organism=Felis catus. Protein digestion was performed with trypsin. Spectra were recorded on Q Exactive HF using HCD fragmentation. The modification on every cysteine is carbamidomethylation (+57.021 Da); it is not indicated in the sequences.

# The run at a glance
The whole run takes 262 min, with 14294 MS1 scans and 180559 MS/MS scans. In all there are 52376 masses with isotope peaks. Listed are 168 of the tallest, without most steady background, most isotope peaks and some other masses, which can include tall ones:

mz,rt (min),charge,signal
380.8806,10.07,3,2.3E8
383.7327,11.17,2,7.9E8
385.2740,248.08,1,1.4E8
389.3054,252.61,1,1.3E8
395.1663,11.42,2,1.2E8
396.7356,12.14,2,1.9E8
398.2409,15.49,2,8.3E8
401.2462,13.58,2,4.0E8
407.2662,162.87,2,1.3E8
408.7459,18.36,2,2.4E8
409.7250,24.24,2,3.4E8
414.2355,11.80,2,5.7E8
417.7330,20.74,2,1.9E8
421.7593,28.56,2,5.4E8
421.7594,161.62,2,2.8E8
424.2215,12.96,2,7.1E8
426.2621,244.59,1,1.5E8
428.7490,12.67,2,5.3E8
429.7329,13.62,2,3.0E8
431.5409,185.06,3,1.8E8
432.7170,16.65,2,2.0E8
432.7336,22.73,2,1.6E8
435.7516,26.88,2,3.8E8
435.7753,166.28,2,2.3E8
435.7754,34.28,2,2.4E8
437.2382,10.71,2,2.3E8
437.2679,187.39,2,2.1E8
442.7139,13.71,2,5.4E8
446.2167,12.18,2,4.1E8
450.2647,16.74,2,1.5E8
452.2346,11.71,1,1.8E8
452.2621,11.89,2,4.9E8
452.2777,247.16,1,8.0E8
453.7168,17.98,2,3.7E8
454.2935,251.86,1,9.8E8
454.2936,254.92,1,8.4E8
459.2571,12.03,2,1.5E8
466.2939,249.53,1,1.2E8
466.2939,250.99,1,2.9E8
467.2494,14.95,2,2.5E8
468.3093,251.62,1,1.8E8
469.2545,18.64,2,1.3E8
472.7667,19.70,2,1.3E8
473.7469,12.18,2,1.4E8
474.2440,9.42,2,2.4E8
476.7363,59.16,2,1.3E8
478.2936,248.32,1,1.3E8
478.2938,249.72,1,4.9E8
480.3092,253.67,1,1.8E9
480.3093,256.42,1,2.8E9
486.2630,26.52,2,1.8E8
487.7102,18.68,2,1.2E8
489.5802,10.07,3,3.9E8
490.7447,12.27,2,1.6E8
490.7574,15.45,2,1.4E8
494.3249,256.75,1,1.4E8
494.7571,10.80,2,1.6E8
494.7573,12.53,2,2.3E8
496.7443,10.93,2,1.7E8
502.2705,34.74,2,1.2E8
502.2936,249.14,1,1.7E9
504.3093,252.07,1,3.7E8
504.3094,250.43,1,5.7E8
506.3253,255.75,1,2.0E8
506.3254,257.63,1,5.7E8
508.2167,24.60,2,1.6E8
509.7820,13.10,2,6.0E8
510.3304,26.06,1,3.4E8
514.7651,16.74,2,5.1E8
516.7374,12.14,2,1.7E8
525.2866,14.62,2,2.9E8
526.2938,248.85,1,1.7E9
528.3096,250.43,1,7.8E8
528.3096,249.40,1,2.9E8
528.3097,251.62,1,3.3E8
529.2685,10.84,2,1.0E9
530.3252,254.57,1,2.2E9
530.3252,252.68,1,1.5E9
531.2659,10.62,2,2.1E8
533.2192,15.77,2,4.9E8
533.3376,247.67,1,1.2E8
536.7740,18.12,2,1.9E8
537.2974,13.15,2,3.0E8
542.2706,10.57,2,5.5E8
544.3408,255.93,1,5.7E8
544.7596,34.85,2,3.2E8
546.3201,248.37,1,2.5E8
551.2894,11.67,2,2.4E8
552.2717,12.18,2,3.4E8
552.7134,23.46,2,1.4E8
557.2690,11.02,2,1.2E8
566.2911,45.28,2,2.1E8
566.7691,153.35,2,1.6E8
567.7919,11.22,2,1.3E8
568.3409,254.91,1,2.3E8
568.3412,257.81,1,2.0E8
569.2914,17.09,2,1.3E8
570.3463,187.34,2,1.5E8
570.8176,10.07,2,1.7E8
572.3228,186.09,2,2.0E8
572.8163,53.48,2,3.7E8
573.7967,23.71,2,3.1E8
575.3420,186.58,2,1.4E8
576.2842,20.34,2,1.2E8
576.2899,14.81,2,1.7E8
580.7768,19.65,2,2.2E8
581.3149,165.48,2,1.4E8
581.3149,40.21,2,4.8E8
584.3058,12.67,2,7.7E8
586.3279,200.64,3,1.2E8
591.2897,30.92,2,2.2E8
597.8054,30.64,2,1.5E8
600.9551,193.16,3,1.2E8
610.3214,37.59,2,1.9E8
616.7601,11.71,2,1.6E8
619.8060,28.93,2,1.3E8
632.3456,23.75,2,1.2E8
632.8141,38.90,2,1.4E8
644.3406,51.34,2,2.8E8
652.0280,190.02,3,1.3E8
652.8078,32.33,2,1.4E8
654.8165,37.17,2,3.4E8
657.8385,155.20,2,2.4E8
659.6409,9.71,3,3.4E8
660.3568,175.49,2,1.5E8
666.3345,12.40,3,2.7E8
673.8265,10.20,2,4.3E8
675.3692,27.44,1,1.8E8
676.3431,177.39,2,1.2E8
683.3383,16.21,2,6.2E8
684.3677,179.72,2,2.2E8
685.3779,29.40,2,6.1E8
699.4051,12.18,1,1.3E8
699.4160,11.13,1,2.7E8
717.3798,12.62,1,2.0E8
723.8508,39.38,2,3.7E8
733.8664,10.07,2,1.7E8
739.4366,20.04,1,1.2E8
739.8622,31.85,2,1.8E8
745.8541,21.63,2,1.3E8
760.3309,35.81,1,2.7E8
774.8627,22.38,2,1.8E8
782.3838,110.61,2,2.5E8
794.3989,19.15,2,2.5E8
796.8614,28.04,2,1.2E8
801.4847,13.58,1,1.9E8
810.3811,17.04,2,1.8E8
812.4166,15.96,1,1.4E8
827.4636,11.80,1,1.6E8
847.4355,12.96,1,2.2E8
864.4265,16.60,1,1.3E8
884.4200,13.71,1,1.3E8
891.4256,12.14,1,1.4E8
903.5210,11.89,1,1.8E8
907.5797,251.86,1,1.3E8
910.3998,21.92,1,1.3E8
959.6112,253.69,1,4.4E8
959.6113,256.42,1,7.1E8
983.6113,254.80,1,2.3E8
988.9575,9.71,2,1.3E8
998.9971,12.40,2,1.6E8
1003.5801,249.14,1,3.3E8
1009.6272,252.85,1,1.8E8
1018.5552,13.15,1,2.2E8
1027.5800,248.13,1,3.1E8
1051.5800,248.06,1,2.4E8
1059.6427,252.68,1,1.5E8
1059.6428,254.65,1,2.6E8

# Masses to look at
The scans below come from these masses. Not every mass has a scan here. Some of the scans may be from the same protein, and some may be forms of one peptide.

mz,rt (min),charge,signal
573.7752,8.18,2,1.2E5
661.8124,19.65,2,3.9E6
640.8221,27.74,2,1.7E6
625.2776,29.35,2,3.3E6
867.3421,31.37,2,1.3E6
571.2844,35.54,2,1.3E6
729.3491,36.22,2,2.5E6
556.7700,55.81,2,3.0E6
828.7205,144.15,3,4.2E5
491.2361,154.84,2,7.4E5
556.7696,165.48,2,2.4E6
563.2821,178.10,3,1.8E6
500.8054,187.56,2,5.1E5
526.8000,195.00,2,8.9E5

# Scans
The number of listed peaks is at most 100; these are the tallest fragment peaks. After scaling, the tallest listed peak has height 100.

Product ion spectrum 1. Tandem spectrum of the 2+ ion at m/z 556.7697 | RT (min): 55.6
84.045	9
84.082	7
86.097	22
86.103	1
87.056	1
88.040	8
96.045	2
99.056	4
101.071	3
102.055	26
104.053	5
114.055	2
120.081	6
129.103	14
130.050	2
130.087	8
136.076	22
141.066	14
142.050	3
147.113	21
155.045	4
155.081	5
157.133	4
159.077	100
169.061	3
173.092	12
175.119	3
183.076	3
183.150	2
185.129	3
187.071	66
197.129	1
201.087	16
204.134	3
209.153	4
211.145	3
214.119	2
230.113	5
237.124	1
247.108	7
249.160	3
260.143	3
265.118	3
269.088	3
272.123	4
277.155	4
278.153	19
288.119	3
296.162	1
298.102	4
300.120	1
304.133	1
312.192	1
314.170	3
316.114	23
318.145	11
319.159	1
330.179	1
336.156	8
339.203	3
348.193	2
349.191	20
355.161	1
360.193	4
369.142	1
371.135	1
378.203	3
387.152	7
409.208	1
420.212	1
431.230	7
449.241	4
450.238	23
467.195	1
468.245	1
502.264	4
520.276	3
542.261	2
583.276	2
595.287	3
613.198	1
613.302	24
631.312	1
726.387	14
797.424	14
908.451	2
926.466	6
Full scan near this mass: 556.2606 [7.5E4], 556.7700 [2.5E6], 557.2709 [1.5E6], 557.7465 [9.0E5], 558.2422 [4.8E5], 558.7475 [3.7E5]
Ions assigned: a2 = 159.077 | b2 = 187.071 | imm(E) = 102.055 | y5 = 613.302 | y4 = 450.238 | b3 = 316.114 | imm(L/I) = 86.097 | imm(Y) = 136.076 | y1 = 147.113 | y3 = 349.191 | y2 = 278.153 | internal AE = 201.087 | y7 = 797.424 | y1-H2O = 129.103 | y6 = 726.387 | internal TA = 173.092 | internal YTA-H2O = 318.145 | imm(E-H2O) = 84.045 | y1-NH3 = 130.087 | a1 = 88.040 | internal YTA = 336.156 | imm(K-NH3) = 84.082 | b4 = 387.152 | internal YT-H2O = 247.108 | y8 = 926.466 | internal TA-H2O = 155.081 | imm(M) = 104.053 | internal LY = 277.155 | b3-H2O = 298.102 | internal LYT-H2O = 360.193 | internal AL-CO = 157.133 | internal ALYT = 449.241 | internal AEA = 272.123 | y5-H2O = 595.287 | y2-H2O = 260.143 | a3 = 288.119 | internal AL = 185.129 | internal EAL = 314.170 | internal LYT = 378.203 | b2-H2O = 169.061 | internal LY-CO = 249.160 | internal AE-H2O = 183.076 | internal YT = 265.118 | internal ALY = 348.193 | y8-H2O = 908.451 | b4-H2O = 369.142 | internal EAL-H2O = 296.162 | internal TAM = 304.133 | internal YTAM = 467.195 | internal YT-CO = 237.124
Assignment: DAEALYTAMK
Est. probability: 0.99
From: Annexin (ANXA6, A0ABI7Y8N5)

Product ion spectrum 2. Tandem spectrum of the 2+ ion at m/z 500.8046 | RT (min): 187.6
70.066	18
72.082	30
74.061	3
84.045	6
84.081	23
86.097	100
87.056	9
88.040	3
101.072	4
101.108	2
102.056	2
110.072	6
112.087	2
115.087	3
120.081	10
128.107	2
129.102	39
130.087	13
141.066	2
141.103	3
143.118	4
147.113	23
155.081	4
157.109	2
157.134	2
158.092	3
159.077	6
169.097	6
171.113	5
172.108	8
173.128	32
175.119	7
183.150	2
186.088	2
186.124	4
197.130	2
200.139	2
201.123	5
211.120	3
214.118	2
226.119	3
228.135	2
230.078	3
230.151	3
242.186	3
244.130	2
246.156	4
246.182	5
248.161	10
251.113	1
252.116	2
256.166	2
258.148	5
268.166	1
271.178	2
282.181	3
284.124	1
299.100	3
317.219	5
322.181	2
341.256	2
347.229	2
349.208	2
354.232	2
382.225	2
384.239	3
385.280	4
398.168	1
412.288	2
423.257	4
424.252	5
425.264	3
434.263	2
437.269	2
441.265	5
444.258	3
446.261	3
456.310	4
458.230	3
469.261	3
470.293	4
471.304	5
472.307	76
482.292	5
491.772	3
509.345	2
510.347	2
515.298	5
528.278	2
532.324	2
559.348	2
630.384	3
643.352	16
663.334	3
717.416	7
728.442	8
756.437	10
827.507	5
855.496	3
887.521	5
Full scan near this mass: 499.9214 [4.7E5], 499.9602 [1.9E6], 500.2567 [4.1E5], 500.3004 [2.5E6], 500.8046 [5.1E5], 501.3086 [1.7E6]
Ions assigned: imm(L/I) = 86.097 | y1-H2O = 129.102 | imm(K-NH3) = 84.081 | y1 = 147.113 | y1-NH3 = 130.087 | y7 = 717.416 | imm(E-H2O) = 84.045 | b2 = 171.113 | b5-H2O = 424.252 | y9 = 887.521 | y3 = 317.219 | a2 = 143.118 | y2-H2O = 242.186 | y6 = 630.384 | y4 = 446.261 | imm(E) = 102.056 | y5 = 559.348 | imm(K) = 101.108
Assignment: LGLSALEGLK
Est. probability: 0.98
From: TPD52 like 2 (TPD52L2, A0ABI7WT49)

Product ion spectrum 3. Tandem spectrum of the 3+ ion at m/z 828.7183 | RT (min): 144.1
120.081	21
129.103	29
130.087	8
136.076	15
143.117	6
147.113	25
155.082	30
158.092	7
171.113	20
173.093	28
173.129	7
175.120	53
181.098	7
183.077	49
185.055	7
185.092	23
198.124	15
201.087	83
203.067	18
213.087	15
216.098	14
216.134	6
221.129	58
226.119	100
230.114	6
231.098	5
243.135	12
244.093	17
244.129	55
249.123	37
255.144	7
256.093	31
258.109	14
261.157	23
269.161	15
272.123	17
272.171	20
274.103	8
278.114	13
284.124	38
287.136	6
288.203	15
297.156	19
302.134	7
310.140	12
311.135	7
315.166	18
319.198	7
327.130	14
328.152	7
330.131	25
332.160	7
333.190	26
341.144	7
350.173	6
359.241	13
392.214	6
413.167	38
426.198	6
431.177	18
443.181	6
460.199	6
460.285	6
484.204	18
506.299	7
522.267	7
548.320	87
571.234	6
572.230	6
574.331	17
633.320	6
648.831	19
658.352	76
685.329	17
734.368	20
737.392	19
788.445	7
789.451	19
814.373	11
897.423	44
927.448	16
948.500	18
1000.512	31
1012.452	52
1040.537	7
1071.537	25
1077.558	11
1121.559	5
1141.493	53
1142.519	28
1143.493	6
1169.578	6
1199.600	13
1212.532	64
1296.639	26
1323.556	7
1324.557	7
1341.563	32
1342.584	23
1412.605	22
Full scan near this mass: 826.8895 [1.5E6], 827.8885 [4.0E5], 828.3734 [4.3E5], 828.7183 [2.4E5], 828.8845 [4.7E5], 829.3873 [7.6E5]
Ions assigned: b2 = 201.087 | y2-NH3 = 244.129 | b2-H2O = 183.077 | b4-H2O = 413.167 | y1-H2O = 129.103 | y20++ = 1142.519 | a2 = 173.093 | b3 = 330.131 | y1 = 147.113 | y2 = 261.157 | imm(F) = 120.081 | b5-H2O = 484.204 | b4 = 431.177 | y5 = 685.329 | y7 = 927.448 | imm(Y) = 136.076 | internal ASG = 216.098 | internal PTE-H2O = 310.140 | y6 = 814.373 | y1-NH3 = 130.087 | internal PTE = 328.152 | y4 = 522.267 | y8 = 1040.537 | a3 = 302.134 | y9 = 1169.578 | b6-H2O = 571.234
Assignment: [Acetyl]-SAETASGPTEDQVEILEYNFNK
Est. probability: 0.99
From: Homeodomain-only protein (HOPX, A0ABI7W0N3)
Likely also present: GSVAEAEDCYNTALR (2+), giving y1 = 175.120 | y2 = 288.203 | b4 = 315.166 | y3 = 359.241 | y4 = 460.285 | y5 = 574.331 | y6 = 737.392 | y7 = 897.423 | y8 = 1012.452 | y9 = 1141.493 | y10 = 1212.532 | y12 = 1412.605

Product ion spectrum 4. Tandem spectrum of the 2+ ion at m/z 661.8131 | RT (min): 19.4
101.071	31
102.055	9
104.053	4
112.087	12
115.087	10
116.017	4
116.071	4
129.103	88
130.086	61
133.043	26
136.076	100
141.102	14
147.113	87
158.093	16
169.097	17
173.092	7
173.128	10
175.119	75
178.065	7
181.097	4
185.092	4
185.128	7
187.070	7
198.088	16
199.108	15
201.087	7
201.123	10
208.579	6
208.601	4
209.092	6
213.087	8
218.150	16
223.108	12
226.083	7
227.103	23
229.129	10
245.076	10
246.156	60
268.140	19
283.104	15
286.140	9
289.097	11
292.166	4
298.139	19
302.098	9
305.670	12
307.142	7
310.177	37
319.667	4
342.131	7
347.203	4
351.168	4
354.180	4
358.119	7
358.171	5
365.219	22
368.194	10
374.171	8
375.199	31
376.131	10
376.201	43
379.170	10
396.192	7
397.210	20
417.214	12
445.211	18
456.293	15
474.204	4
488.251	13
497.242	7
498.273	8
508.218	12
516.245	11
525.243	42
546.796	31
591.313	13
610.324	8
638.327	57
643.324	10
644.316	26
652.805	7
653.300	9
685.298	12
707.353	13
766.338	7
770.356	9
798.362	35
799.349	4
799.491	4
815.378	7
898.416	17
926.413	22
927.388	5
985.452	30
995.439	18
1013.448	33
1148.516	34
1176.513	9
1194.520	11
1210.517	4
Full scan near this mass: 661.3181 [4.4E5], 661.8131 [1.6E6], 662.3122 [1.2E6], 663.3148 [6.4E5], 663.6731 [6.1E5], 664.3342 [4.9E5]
Ions assigned: imm(Y) = 136.076 | y1-H2O = 129.103 | y1 = 147.113 | y1-NH3 = 130.086 | b5 = 638.327 | b4 = 525.243 | y2 = 310.177 | b6 = 798.362 | a9 = 1148.516 | b8 = 1013.448 | imm(Q) = 101.071 | a8 = 985.452 | imm(C(cam)) = 133.043 | b7 = 926.413 | y3 = 397.210 | b2 = 268.140 | b8-H2O = 995.439 | a7 = 898.416 | imm(R-NH3) = 112.087 | y5 = 685.298 | b4-NH3 = 508.218 | b3-NH3 = 379.170 | internal CQS = 376.131 | b9 = 1176.513 | prec-NH3++ = 653.300 | imm(E) = 102.055 | internal CQS-H2O = 358.119 | prec-H2O++ = 652.805 | y2-H2O = 292.166 | b5++ = 319.667
Assignment: [Gln->pyro-Glu]-QRQEICQSYK
Est. probability: 0.99
From: Annexin (ANXA6, A0ABI7Y8N5)

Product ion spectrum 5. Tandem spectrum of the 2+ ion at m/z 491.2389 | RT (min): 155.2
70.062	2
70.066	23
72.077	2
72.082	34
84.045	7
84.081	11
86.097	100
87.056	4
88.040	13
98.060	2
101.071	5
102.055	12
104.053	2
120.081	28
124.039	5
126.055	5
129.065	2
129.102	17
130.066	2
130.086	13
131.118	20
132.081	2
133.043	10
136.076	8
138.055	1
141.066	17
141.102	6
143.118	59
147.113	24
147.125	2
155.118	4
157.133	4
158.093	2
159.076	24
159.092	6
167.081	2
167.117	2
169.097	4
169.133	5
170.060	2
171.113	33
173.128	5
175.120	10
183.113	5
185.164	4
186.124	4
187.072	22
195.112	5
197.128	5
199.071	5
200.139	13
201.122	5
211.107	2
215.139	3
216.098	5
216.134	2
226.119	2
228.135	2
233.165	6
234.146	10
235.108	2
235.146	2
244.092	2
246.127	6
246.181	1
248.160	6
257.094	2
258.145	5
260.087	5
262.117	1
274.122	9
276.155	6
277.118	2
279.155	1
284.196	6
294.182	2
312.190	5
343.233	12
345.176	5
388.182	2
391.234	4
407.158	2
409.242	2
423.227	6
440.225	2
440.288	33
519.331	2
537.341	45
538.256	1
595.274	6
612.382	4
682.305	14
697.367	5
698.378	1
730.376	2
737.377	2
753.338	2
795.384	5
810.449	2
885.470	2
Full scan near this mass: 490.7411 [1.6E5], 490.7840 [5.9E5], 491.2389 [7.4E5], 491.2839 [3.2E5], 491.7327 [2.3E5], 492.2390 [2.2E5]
Ions assigned: imm(L/I) = 86.097 | imm(F) = 120.081 | a2 = 159.076 | y1 = 147.113 | b2 = 187.072 | y1-H2O = 129.102 | y6 = 682.305 | y1-NH3 = 130.086 | imm(D) = 88.040 | imm(E) = 102.055 | imm(K-NH3) = 84.081 | imm(E-H2O) = 84.045 | y3 = 423.227 | y5 = 595.274 | y2 = 276.155 | y2-H2O = 258.145 | internal SGD = 260.087 | y7 = 795.384 | internal SGDF = 407.158 | y4 = 538.256
Assignment: GELSGDFEK
Est. probability: 0.90
From: Annexin (ANXA6, A0ABI7Y8N5)
Likely also present: AVLCPPPVK (2+), giving b2 = 171.113 | y2 = 246.181 | b3 = 284.196 | y3 = 343.233 | y4 = 440.288 | y5 = 537.341 | y6 = 697.367

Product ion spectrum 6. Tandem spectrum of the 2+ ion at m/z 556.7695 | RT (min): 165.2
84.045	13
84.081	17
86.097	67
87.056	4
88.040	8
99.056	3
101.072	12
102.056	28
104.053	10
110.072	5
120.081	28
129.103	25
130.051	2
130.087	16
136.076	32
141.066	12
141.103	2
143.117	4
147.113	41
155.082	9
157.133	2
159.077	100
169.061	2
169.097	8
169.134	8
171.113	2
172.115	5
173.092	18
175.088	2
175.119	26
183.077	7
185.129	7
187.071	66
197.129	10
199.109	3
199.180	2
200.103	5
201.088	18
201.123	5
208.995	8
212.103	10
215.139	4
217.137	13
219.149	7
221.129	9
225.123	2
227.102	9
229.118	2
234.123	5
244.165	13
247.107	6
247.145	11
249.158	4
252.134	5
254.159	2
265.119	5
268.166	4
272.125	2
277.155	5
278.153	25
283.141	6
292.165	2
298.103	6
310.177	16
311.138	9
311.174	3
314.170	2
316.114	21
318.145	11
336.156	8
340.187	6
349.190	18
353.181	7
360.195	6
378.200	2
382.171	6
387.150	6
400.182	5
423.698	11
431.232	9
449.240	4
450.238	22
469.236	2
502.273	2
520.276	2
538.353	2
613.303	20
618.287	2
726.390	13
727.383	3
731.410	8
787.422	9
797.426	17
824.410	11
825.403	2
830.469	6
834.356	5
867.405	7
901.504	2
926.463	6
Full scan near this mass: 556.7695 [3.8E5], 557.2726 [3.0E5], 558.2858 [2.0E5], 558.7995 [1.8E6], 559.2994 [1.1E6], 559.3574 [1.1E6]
The same precursor as scan 1, but 110 min later. Recurring here: that scan's y1, y2, y3, y4, y5, y6, y7 and y8.
Ions assigned: a2 = 159.077 | imm(L/I) = 86.097 | b2 = 187.071 | y1 = 147.113 | imm(Y) = 136.076 | imm(E) = 102.056 | y1-H2O = 129.103 | y2 = 278.153 | y4 = 450.238 | b3 = 316.114 | y5 = 613.303 | internal AE = 201.088 | y3 = 349.190 | internal TA = 173.092 | imm(K-NH3) = 84.081 | y7 = 797.426 | y1-NH3 = 130.087 | imm(E-H2O) = 84.045 | y6 = 726.390 | internal YTA-H2O = 318.145 | imm(M) = 104.053 | internal TA-H2O = 155.082 | internal YTA = 336.156 | a1 = 88.040 | internal AL = 185.129 | internal AE-H2O = 183.077 | y8 = 926.463 | internal YT-H2O = 247.107 | b4 = 387.150 | b3-H2O = 298.103 | internal YT = 265.119 | internal LY = 277.155 | internal ALYT = 449.240 | internal LY-CO = 249.158 | internal AEA = 272.125 | internal EAL = 314.170 | internal AL-CO = 157.133 | b2-H2O = 169.061 | internal LYT = 378.200
Assignment: DAEALYTAMK
Est. probability: 0.99
From: Annexin (ANXA6, A0ABI7Y8N5)

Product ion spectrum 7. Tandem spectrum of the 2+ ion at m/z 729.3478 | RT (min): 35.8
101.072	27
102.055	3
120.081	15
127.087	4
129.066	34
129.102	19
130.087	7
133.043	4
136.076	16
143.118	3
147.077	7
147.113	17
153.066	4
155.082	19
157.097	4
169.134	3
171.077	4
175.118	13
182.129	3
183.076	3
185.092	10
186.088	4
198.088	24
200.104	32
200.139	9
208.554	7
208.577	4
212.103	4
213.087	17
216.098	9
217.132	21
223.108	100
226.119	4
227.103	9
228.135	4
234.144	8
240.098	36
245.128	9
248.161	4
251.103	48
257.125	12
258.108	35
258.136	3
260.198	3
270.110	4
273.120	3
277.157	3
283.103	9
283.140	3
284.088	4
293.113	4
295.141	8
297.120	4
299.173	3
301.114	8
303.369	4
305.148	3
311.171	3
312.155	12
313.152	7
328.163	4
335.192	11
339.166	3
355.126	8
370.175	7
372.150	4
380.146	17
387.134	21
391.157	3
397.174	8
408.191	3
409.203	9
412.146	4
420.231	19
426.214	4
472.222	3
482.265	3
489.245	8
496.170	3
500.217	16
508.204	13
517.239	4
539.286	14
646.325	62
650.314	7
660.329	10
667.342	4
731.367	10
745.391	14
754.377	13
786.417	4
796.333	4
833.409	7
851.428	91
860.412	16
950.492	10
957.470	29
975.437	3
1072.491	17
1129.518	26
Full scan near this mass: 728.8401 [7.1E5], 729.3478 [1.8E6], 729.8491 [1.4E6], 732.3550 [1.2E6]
Ions assigned: a2 = 223.108 | y8 = 851.428 | b2 = 251.103 | imm(Q) = 101.072 | y1-H2O = 129.102 | y1 = 147.113 | b3 = 380.146 | imm(Y) = 136.076 | imm(F) = 120.081 | y5 = 539.286 | b4 = 508.204 | y7 = 754.377 | y3 = 335.192 | y9 = 950.492 | internal PSQ-H2O = 295.141 | y2 = 234.144 | internal PSQ = 313.152 | y8-H2O = 833.409 | internal PSQG = 370.175 | y1-NH3 = 130.087 | y6-NH3 = 650.314 | internal PSQGF = 517.239 | y8++ = 426.214 | y6 = 667.342 | imm(E) = 102.055 | internal SQG = 273.120 | y4 = 482.265
Assignment: SYEQVPSQGFTSK
Est. probability: 0.99
From: Tight junction protein 1 (TJP1, A0ABI7WLL3)

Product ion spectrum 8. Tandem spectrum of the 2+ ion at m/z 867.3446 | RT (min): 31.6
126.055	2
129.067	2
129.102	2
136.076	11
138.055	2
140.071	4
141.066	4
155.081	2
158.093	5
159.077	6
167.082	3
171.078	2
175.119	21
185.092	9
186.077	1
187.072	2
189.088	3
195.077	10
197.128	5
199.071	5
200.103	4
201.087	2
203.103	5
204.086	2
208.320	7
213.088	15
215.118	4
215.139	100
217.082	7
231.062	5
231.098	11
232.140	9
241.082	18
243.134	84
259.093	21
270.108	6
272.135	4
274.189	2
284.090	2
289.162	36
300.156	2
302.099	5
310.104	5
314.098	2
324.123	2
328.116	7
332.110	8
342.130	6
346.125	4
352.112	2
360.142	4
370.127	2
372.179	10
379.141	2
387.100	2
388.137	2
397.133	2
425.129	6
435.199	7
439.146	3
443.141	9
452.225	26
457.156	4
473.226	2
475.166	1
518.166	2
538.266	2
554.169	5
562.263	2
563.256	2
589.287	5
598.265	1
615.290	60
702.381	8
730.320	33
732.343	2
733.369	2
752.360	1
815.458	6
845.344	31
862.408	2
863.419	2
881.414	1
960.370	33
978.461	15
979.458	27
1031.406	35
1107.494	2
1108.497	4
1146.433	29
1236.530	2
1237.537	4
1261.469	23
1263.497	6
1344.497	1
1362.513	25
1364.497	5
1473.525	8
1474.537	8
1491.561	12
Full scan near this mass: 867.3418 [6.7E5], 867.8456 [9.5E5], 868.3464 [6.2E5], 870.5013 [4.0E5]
Ions assigned: a2 = 215.139 | b2 = 243.134 | y5 = 615.290 | y3 = 289.162 | y9 = 1031.406 | y6 = 730.320 | y8 = 960.370 | y7 = 845.344 | y10 = 1146.433 | y4 = 452.225 | y12 = 1362.513 | y11 = 1261.469 | y1 = 175.119 | internal EE = 259.093 | internal EE-H2O = 241.082 | internal ET-H2O = 213.088 | y13 = 1491.561 | imm(Y) = 136.076 | internal ET = 231.098 | b3 = 372.179 | y2 = 232.140 | internal TDD = 332.110 | y13-NH3 = 1474.537 | y13-H2O = 1473.525 | internal ETD-H2O = 328.116 | internal TD = 217.082 | y4-NH3 = 435.199 | internal DA-CO = 159.077 | internal EET-H2O = 342.130 | internal TD-H2O = 199.071 | internal ET-CO = 203.103 | internal DD = 231.062 | y1-NH3 = 158.093 | internal DDA = 302.099 | y3-NH3 = 272.135 | internal EET = 360.142 | internal ETD = 346.125 | internal TD-CO = 189.088 | internal DA = 187.072 | internal TDD-H2O = 314.098 | b4 = 473.226 | y12-H2O = 1344.497 | internal EETD = 475.166 | y5-NH3 = 598.265
Assignment: LEETDDADDDYYGGR
Est. probability: 0.99
From: Calpain-1 catalytic subunit (IARS1, A0ABI7ZY33)

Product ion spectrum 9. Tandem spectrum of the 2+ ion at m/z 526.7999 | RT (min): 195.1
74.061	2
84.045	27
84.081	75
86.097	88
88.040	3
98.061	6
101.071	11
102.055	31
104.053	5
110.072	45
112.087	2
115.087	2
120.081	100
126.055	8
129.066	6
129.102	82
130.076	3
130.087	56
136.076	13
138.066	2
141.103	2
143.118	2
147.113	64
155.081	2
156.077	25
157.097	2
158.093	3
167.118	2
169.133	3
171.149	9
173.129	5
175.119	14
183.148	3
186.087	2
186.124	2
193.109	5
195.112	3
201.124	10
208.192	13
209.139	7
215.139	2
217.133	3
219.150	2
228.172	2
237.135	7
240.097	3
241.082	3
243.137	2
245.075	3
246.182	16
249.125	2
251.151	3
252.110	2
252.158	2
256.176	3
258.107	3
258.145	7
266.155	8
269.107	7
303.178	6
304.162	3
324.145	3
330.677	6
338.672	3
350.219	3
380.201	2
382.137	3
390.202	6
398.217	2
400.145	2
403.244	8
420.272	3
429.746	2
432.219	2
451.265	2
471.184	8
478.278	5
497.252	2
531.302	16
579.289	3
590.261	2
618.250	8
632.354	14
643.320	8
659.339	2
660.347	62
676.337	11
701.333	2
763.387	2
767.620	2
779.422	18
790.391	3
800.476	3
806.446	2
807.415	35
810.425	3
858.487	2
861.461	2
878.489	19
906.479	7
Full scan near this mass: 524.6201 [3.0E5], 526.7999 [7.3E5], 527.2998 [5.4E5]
Ions assigned: imm(F) = 120.081 | y1-H2O = 129.102 | imm(K-NH3) = 84.081 | y1 = 147.113 | b5 = 660.347 | y1-NH3 = 130.087 | b6 = 807.415 | imm(E) = 102.055 | imm(E-H2O) = 84.045 | a7 = 878.489 | a6 = 779.422 | y2 = 246.182 | b4 = 531.302 | a5 = 632.354 | imm(Q) = 101.071 | b5-NH3 = 643.320 | b4++ = 266.155 | b3 = 403.244 | b7 = 906.479 | b5++ = 330.677 | y6-H2O++ = 390.202 | b6-NH3 = 790.391 | b2 = 256.176 | imm(R-NH3) = 112.087 | y2-H2O = 228.172
Assignment: RVFQEFVK
Est. probability: 0.70
Close rivals: none of these [0.30]
From: Annexin (ANXA6, A0ABI7Y8N5), if the peptide is right

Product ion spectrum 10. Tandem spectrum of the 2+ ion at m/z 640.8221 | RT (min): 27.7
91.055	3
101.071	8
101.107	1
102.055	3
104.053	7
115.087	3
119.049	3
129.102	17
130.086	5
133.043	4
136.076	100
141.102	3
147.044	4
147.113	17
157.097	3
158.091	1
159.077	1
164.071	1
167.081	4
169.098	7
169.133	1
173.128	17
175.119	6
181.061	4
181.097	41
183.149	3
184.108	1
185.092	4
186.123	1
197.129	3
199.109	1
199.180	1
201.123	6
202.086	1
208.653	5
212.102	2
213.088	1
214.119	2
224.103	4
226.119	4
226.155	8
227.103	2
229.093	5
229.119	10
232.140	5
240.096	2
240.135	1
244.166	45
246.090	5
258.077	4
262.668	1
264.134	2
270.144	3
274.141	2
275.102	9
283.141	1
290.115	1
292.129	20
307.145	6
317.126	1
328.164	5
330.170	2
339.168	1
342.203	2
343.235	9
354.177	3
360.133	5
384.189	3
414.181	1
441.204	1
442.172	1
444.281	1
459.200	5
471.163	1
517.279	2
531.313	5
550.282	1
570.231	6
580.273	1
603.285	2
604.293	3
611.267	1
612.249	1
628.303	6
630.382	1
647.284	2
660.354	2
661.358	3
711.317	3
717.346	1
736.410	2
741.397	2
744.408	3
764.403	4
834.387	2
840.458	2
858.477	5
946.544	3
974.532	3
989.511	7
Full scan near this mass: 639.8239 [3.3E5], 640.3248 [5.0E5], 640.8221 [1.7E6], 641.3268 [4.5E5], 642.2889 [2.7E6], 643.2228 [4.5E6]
Ions assigned: imm(Y) = 136.076 | y2 = 244.166 | b2 = 292.129 | y1 = 147.113 | y1-H2O = 129.102 | internal TV-CO = 173.128 | b2-NH3 = 275.102 | y3 = 343.235 | y2-H2O = 226.155 | imm(Q) = 101.071 | imm(M) = 104.053 | y9 = 989.511 | internal TV = 201.123 | internal NNV = 328.164 | internal MNNV = 459.200 | y1-NH3 = 130.086 | internal MNN = 360.133 | internal MN = 246.090 | y5 = 531.313 | y8 = 858.477 | internal NN = 229.093 | internal VP = 197.129 | y8-H2O = 840.458 | a2 = 264.134 | internal NV = 214.119 | y4 = 444.281 | internal NV-CO = 186.123 | imm(K) = 101.107 | y6 = 630.382 | internal VP-CO = 169.133 | y10-H2O++ = 550.282
Assignment: YQMNNVSTVPK
Est. probability: 0.99
From: Tight junction protein 1 (TJP1, A0ABI7WLL3)

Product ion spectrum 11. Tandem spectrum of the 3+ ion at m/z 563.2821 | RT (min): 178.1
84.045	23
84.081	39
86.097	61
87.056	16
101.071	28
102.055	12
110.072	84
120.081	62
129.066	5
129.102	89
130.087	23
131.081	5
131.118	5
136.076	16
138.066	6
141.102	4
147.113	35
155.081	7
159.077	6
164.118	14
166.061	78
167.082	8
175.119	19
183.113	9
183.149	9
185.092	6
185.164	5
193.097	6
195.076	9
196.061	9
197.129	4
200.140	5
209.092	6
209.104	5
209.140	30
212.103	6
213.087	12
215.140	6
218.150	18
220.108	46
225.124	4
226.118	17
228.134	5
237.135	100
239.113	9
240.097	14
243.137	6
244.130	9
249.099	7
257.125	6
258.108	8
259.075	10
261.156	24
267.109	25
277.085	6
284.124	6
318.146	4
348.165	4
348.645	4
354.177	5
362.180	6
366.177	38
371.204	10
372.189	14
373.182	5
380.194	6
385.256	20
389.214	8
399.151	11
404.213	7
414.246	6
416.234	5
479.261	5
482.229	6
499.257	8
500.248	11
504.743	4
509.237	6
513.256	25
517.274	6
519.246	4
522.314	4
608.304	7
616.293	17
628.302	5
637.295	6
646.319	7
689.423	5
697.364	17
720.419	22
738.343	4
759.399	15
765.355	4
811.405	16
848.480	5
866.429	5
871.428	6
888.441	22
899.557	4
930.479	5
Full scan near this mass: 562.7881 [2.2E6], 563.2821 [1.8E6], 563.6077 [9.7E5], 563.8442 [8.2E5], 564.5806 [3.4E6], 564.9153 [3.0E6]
Ions assigned: y1-H2O = 129.102 | imm(F) = 120.081 | imm(K-NH3) = 84.081 | y1 = 147.113 | y1-NH3 = 130.087 | y2 = 218.150 | y6 = 616.293 | b7 = 697.364 | b8 = 811.405 | imm(N) = 87.056 | y4 = 404.213 | b2 = 159.077 | b4 = 414.246 | y2-H2O = 200.140 | a2 = 131.081 | y5 = 519.246
Assignment: GTVRPADNFNPDADAK
Est. probability: 0.90
From: Annexin (ANXA6, A0ABI7Y8N5)
Likely also present: VHELEQQNK (2+), giving b2 = 237.135 | y2 = 261.156 | b3 = 366.177 | y3 = 389.214 | b4 = 479.261 | y4 = 517.274 | b5 = 608.304 | y5 = 646.319 | y6 = 759.399 | y7 = 888.441

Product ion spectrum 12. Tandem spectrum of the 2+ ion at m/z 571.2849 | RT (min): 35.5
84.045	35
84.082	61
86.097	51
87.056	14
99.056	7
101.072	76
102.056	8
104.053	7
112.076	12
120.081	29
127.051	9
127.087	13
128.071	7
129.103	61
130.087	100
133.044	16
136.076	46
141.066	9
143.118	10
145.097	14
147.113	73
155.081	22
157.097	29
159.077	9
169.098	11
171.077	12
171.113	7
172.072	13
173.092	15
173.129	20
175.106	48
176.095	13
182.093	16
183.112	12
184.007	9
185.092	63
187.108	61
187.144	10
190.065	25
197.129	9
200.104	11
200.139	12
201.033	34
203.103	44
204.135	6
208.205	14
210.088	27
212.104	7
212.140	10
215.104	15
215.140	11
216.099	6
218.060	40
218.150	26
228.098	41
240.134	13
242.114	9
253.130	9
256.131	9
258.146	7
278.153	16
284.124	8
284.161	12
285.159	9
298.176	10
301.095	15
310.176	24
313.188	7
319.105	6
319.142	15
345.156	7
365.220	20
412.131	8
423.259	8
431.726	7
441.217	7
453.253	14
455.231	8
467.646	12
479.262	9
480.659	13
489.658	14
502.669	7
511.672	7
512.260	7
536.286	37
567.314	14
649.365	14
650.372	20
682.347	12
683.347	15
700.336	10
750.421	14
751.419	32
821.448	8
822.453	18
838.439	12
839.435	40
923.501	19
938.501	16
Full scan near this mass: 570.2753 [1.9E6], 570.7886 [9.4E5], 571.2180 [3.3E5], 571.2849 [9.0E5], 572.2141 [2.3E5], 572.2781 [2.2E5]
Ions assigned: y1-NH3 = 130.087 | imm(Q) = 101.072 | y1 = 147.113 | imm(K-NH3) = 84.082 | y1-H2O = 129.103 | a2 = 187.108 | imm(Y) = 136.076 | imm(Q-NH3) = 84.045 | y2 = 278.153 | b2 = 215.104 | y6 = 700.336 | y8-H2O++ = 455.231 | y4 = 512.260 | y3 = 441.217 | imm(M) = 104.053
Assignment: DVQVSTAYMK
Est. probability: 0.99
From: TPD52 like 2 (TPD52L2, A0ABI7WT49)
Likely also present: GCTATLGNFAK (2+), giving b2 = 218.060 | y2 = 218.150 | b3 = 319.105 | y3 = 365.220 | y4 = 479.262 | y5 = 536.286 | y6 = 649.365 | y7 = 750.421

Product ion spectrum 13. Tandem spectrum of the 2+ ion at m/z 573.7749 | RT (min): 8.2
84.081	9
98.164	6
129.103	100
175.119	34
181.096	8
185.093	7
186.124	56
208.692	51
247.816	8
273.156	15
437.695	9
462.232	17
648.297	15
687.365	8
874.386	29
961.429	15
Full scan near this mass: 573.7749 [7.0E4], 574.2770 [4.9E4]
Ions assigned: b2 = 186.124 | y1 = 175.119 | y8 = 874.386 | y4 = 462.232 | y6 = 648.297 | y9 = 961.429 | b3 = 273.156 | y8++ = 437.695 | imm(K-NH3) = 84.081 | internal SP = 185.093
Assignment: GKSPEADTADR
Est. probability: 0.90
From: Tight junction protein 1 (TJP1, A0ABI7WLL3)

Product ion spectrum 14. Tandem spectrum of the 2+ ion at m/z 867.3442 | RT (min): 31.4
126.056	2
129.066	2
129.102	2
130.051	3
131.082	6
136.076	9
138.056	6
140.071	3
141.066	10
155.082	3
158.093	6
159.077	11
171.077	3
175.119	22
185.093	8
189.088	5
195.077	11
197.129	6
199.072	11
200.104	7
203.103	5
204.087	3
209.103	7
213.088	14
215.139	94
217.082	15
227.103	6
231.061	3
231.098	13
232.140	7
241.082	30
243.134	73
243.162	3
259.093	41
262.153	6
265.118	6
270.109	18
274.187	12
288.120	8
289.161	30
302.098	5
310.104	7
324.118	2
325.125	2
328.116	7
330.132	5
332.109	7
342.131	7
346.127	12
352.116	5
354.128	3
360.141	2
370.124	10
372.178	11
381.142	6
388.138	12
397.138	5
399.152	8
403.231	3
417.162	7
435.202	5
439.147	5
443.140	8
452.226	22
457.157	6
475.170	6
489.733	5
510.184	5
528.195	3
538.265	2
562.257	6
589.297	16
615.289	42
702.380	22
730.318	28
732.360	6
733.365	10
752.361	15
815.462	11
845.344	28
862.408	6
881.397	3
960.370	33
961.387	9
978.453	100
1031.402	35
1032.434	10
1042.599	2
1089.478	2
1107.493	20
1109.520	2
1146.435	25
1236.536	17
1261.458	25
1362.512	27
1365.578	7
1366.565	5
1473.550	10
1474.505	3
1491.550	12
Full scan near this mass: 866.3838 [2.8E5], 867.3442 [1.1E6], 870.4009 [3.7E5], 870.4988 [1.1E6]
The same precursor as scan 8 and at about the same time. Recurring here: scan 8's y6, y7, y8, y9, y10, y11, y12 and y13.
Ions assigned: a2 = 215.139 | b2 = 243.134 | y5 = 615.289 | internal EE = 259.093 | y9 = 1031.402 | y8 = 960.370 | y3 = 289.161 | internal EE-H2O = 241.082 | y6 = 730.318 | y7 = 845.344 | y12 = 1362.512 | y10 = 1146.435 | y11 = 1261.458 | y4 = 452.226 | y1 = 175.119 | internal TD = 217.082 | internal ET-H2O = 213.088 | internal ET = 231.098 | y13 = 1491.550 | internal ETD = 346.127 | b3 = 372.178 | internal TD-H2O = 199.072 | y13-H2O = 1473.550 | imm(Y) = 136.076 | internal EET-H2O = 342.131 | internal ETD-H2O = 328.116 | internal TDD = 332.109 | y2 = 232.140 | internal EETD = 475.170 | y1-NH3 = 158.093 | internal TD-CO = 189.088 | y4-NH3 = 435.202 | internal DDA = 302.098 | internal ET-CO = 203.103 | internal DD = 231.061 | internal EET = 360.141
Assignment: LEETDDADDDYYGGR
Est. probability: 0.99
From: Calpain-1 catalytic subunit (IARS1, A0ABI7ZY33)

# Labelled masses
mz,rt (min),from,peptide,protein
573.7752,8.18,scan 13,GKSPEADTADR,TJP1
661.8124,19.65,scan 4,[Gln->pyro-Glu]-QRQEICQSYK,ANXA6
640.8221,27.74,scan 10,YQMNNVSTVPK,TJP1
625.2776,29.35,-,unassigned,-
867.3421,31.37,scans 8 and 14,LEETDDADDDYYGGR,IARS1
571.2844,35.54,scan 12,DVQVSTAYMK,TPD52L2
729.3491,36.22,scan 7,SYEQVPSQGFTSK,TJP1
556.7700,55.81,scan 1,DAEALYTAMK,ANXA6
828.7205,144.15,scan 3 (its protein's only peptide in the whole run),[Acetyl]-SAETASGPTEDQVEILEYNFNK,HOPX (rests on one peptide)
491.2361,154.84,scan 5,GELSGDFEK,ANXA6
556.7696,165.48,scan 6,DAEALYTAMK,ANXA6
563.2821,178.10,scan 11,GTVRPADNFNPDADAK,ANXA6
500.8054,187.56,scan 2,LGLSALEGLK,TPD52L2
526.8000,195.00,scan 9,RVFQEFVK (uncertain),"ANXA6, if the peptide is right"

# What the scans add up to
- Scans 1, 4, 5, 6 and 11: 4 peptides of Annexin (ANXA6, A0ABI7Y8N5). These scans cover residues 92-101, 121-130, 299-307 and 422-437 of its 734 residues. Scan 9 may belong here too.
- Scans 2 and 12: 2 peptides of TPD52 like 2 (TPD52L2, A0ABI7WT49). These scans cover residues 81-90 and 99-108 of its 220 residues.
- Scans 7, 10 and 13: 3 peptides of Tight junction protein 1 (TJP1, A0ABI7WLL3). These scans cover residues 1424-1436, 1645-1655 and 1842-1852 of its 1994 residues.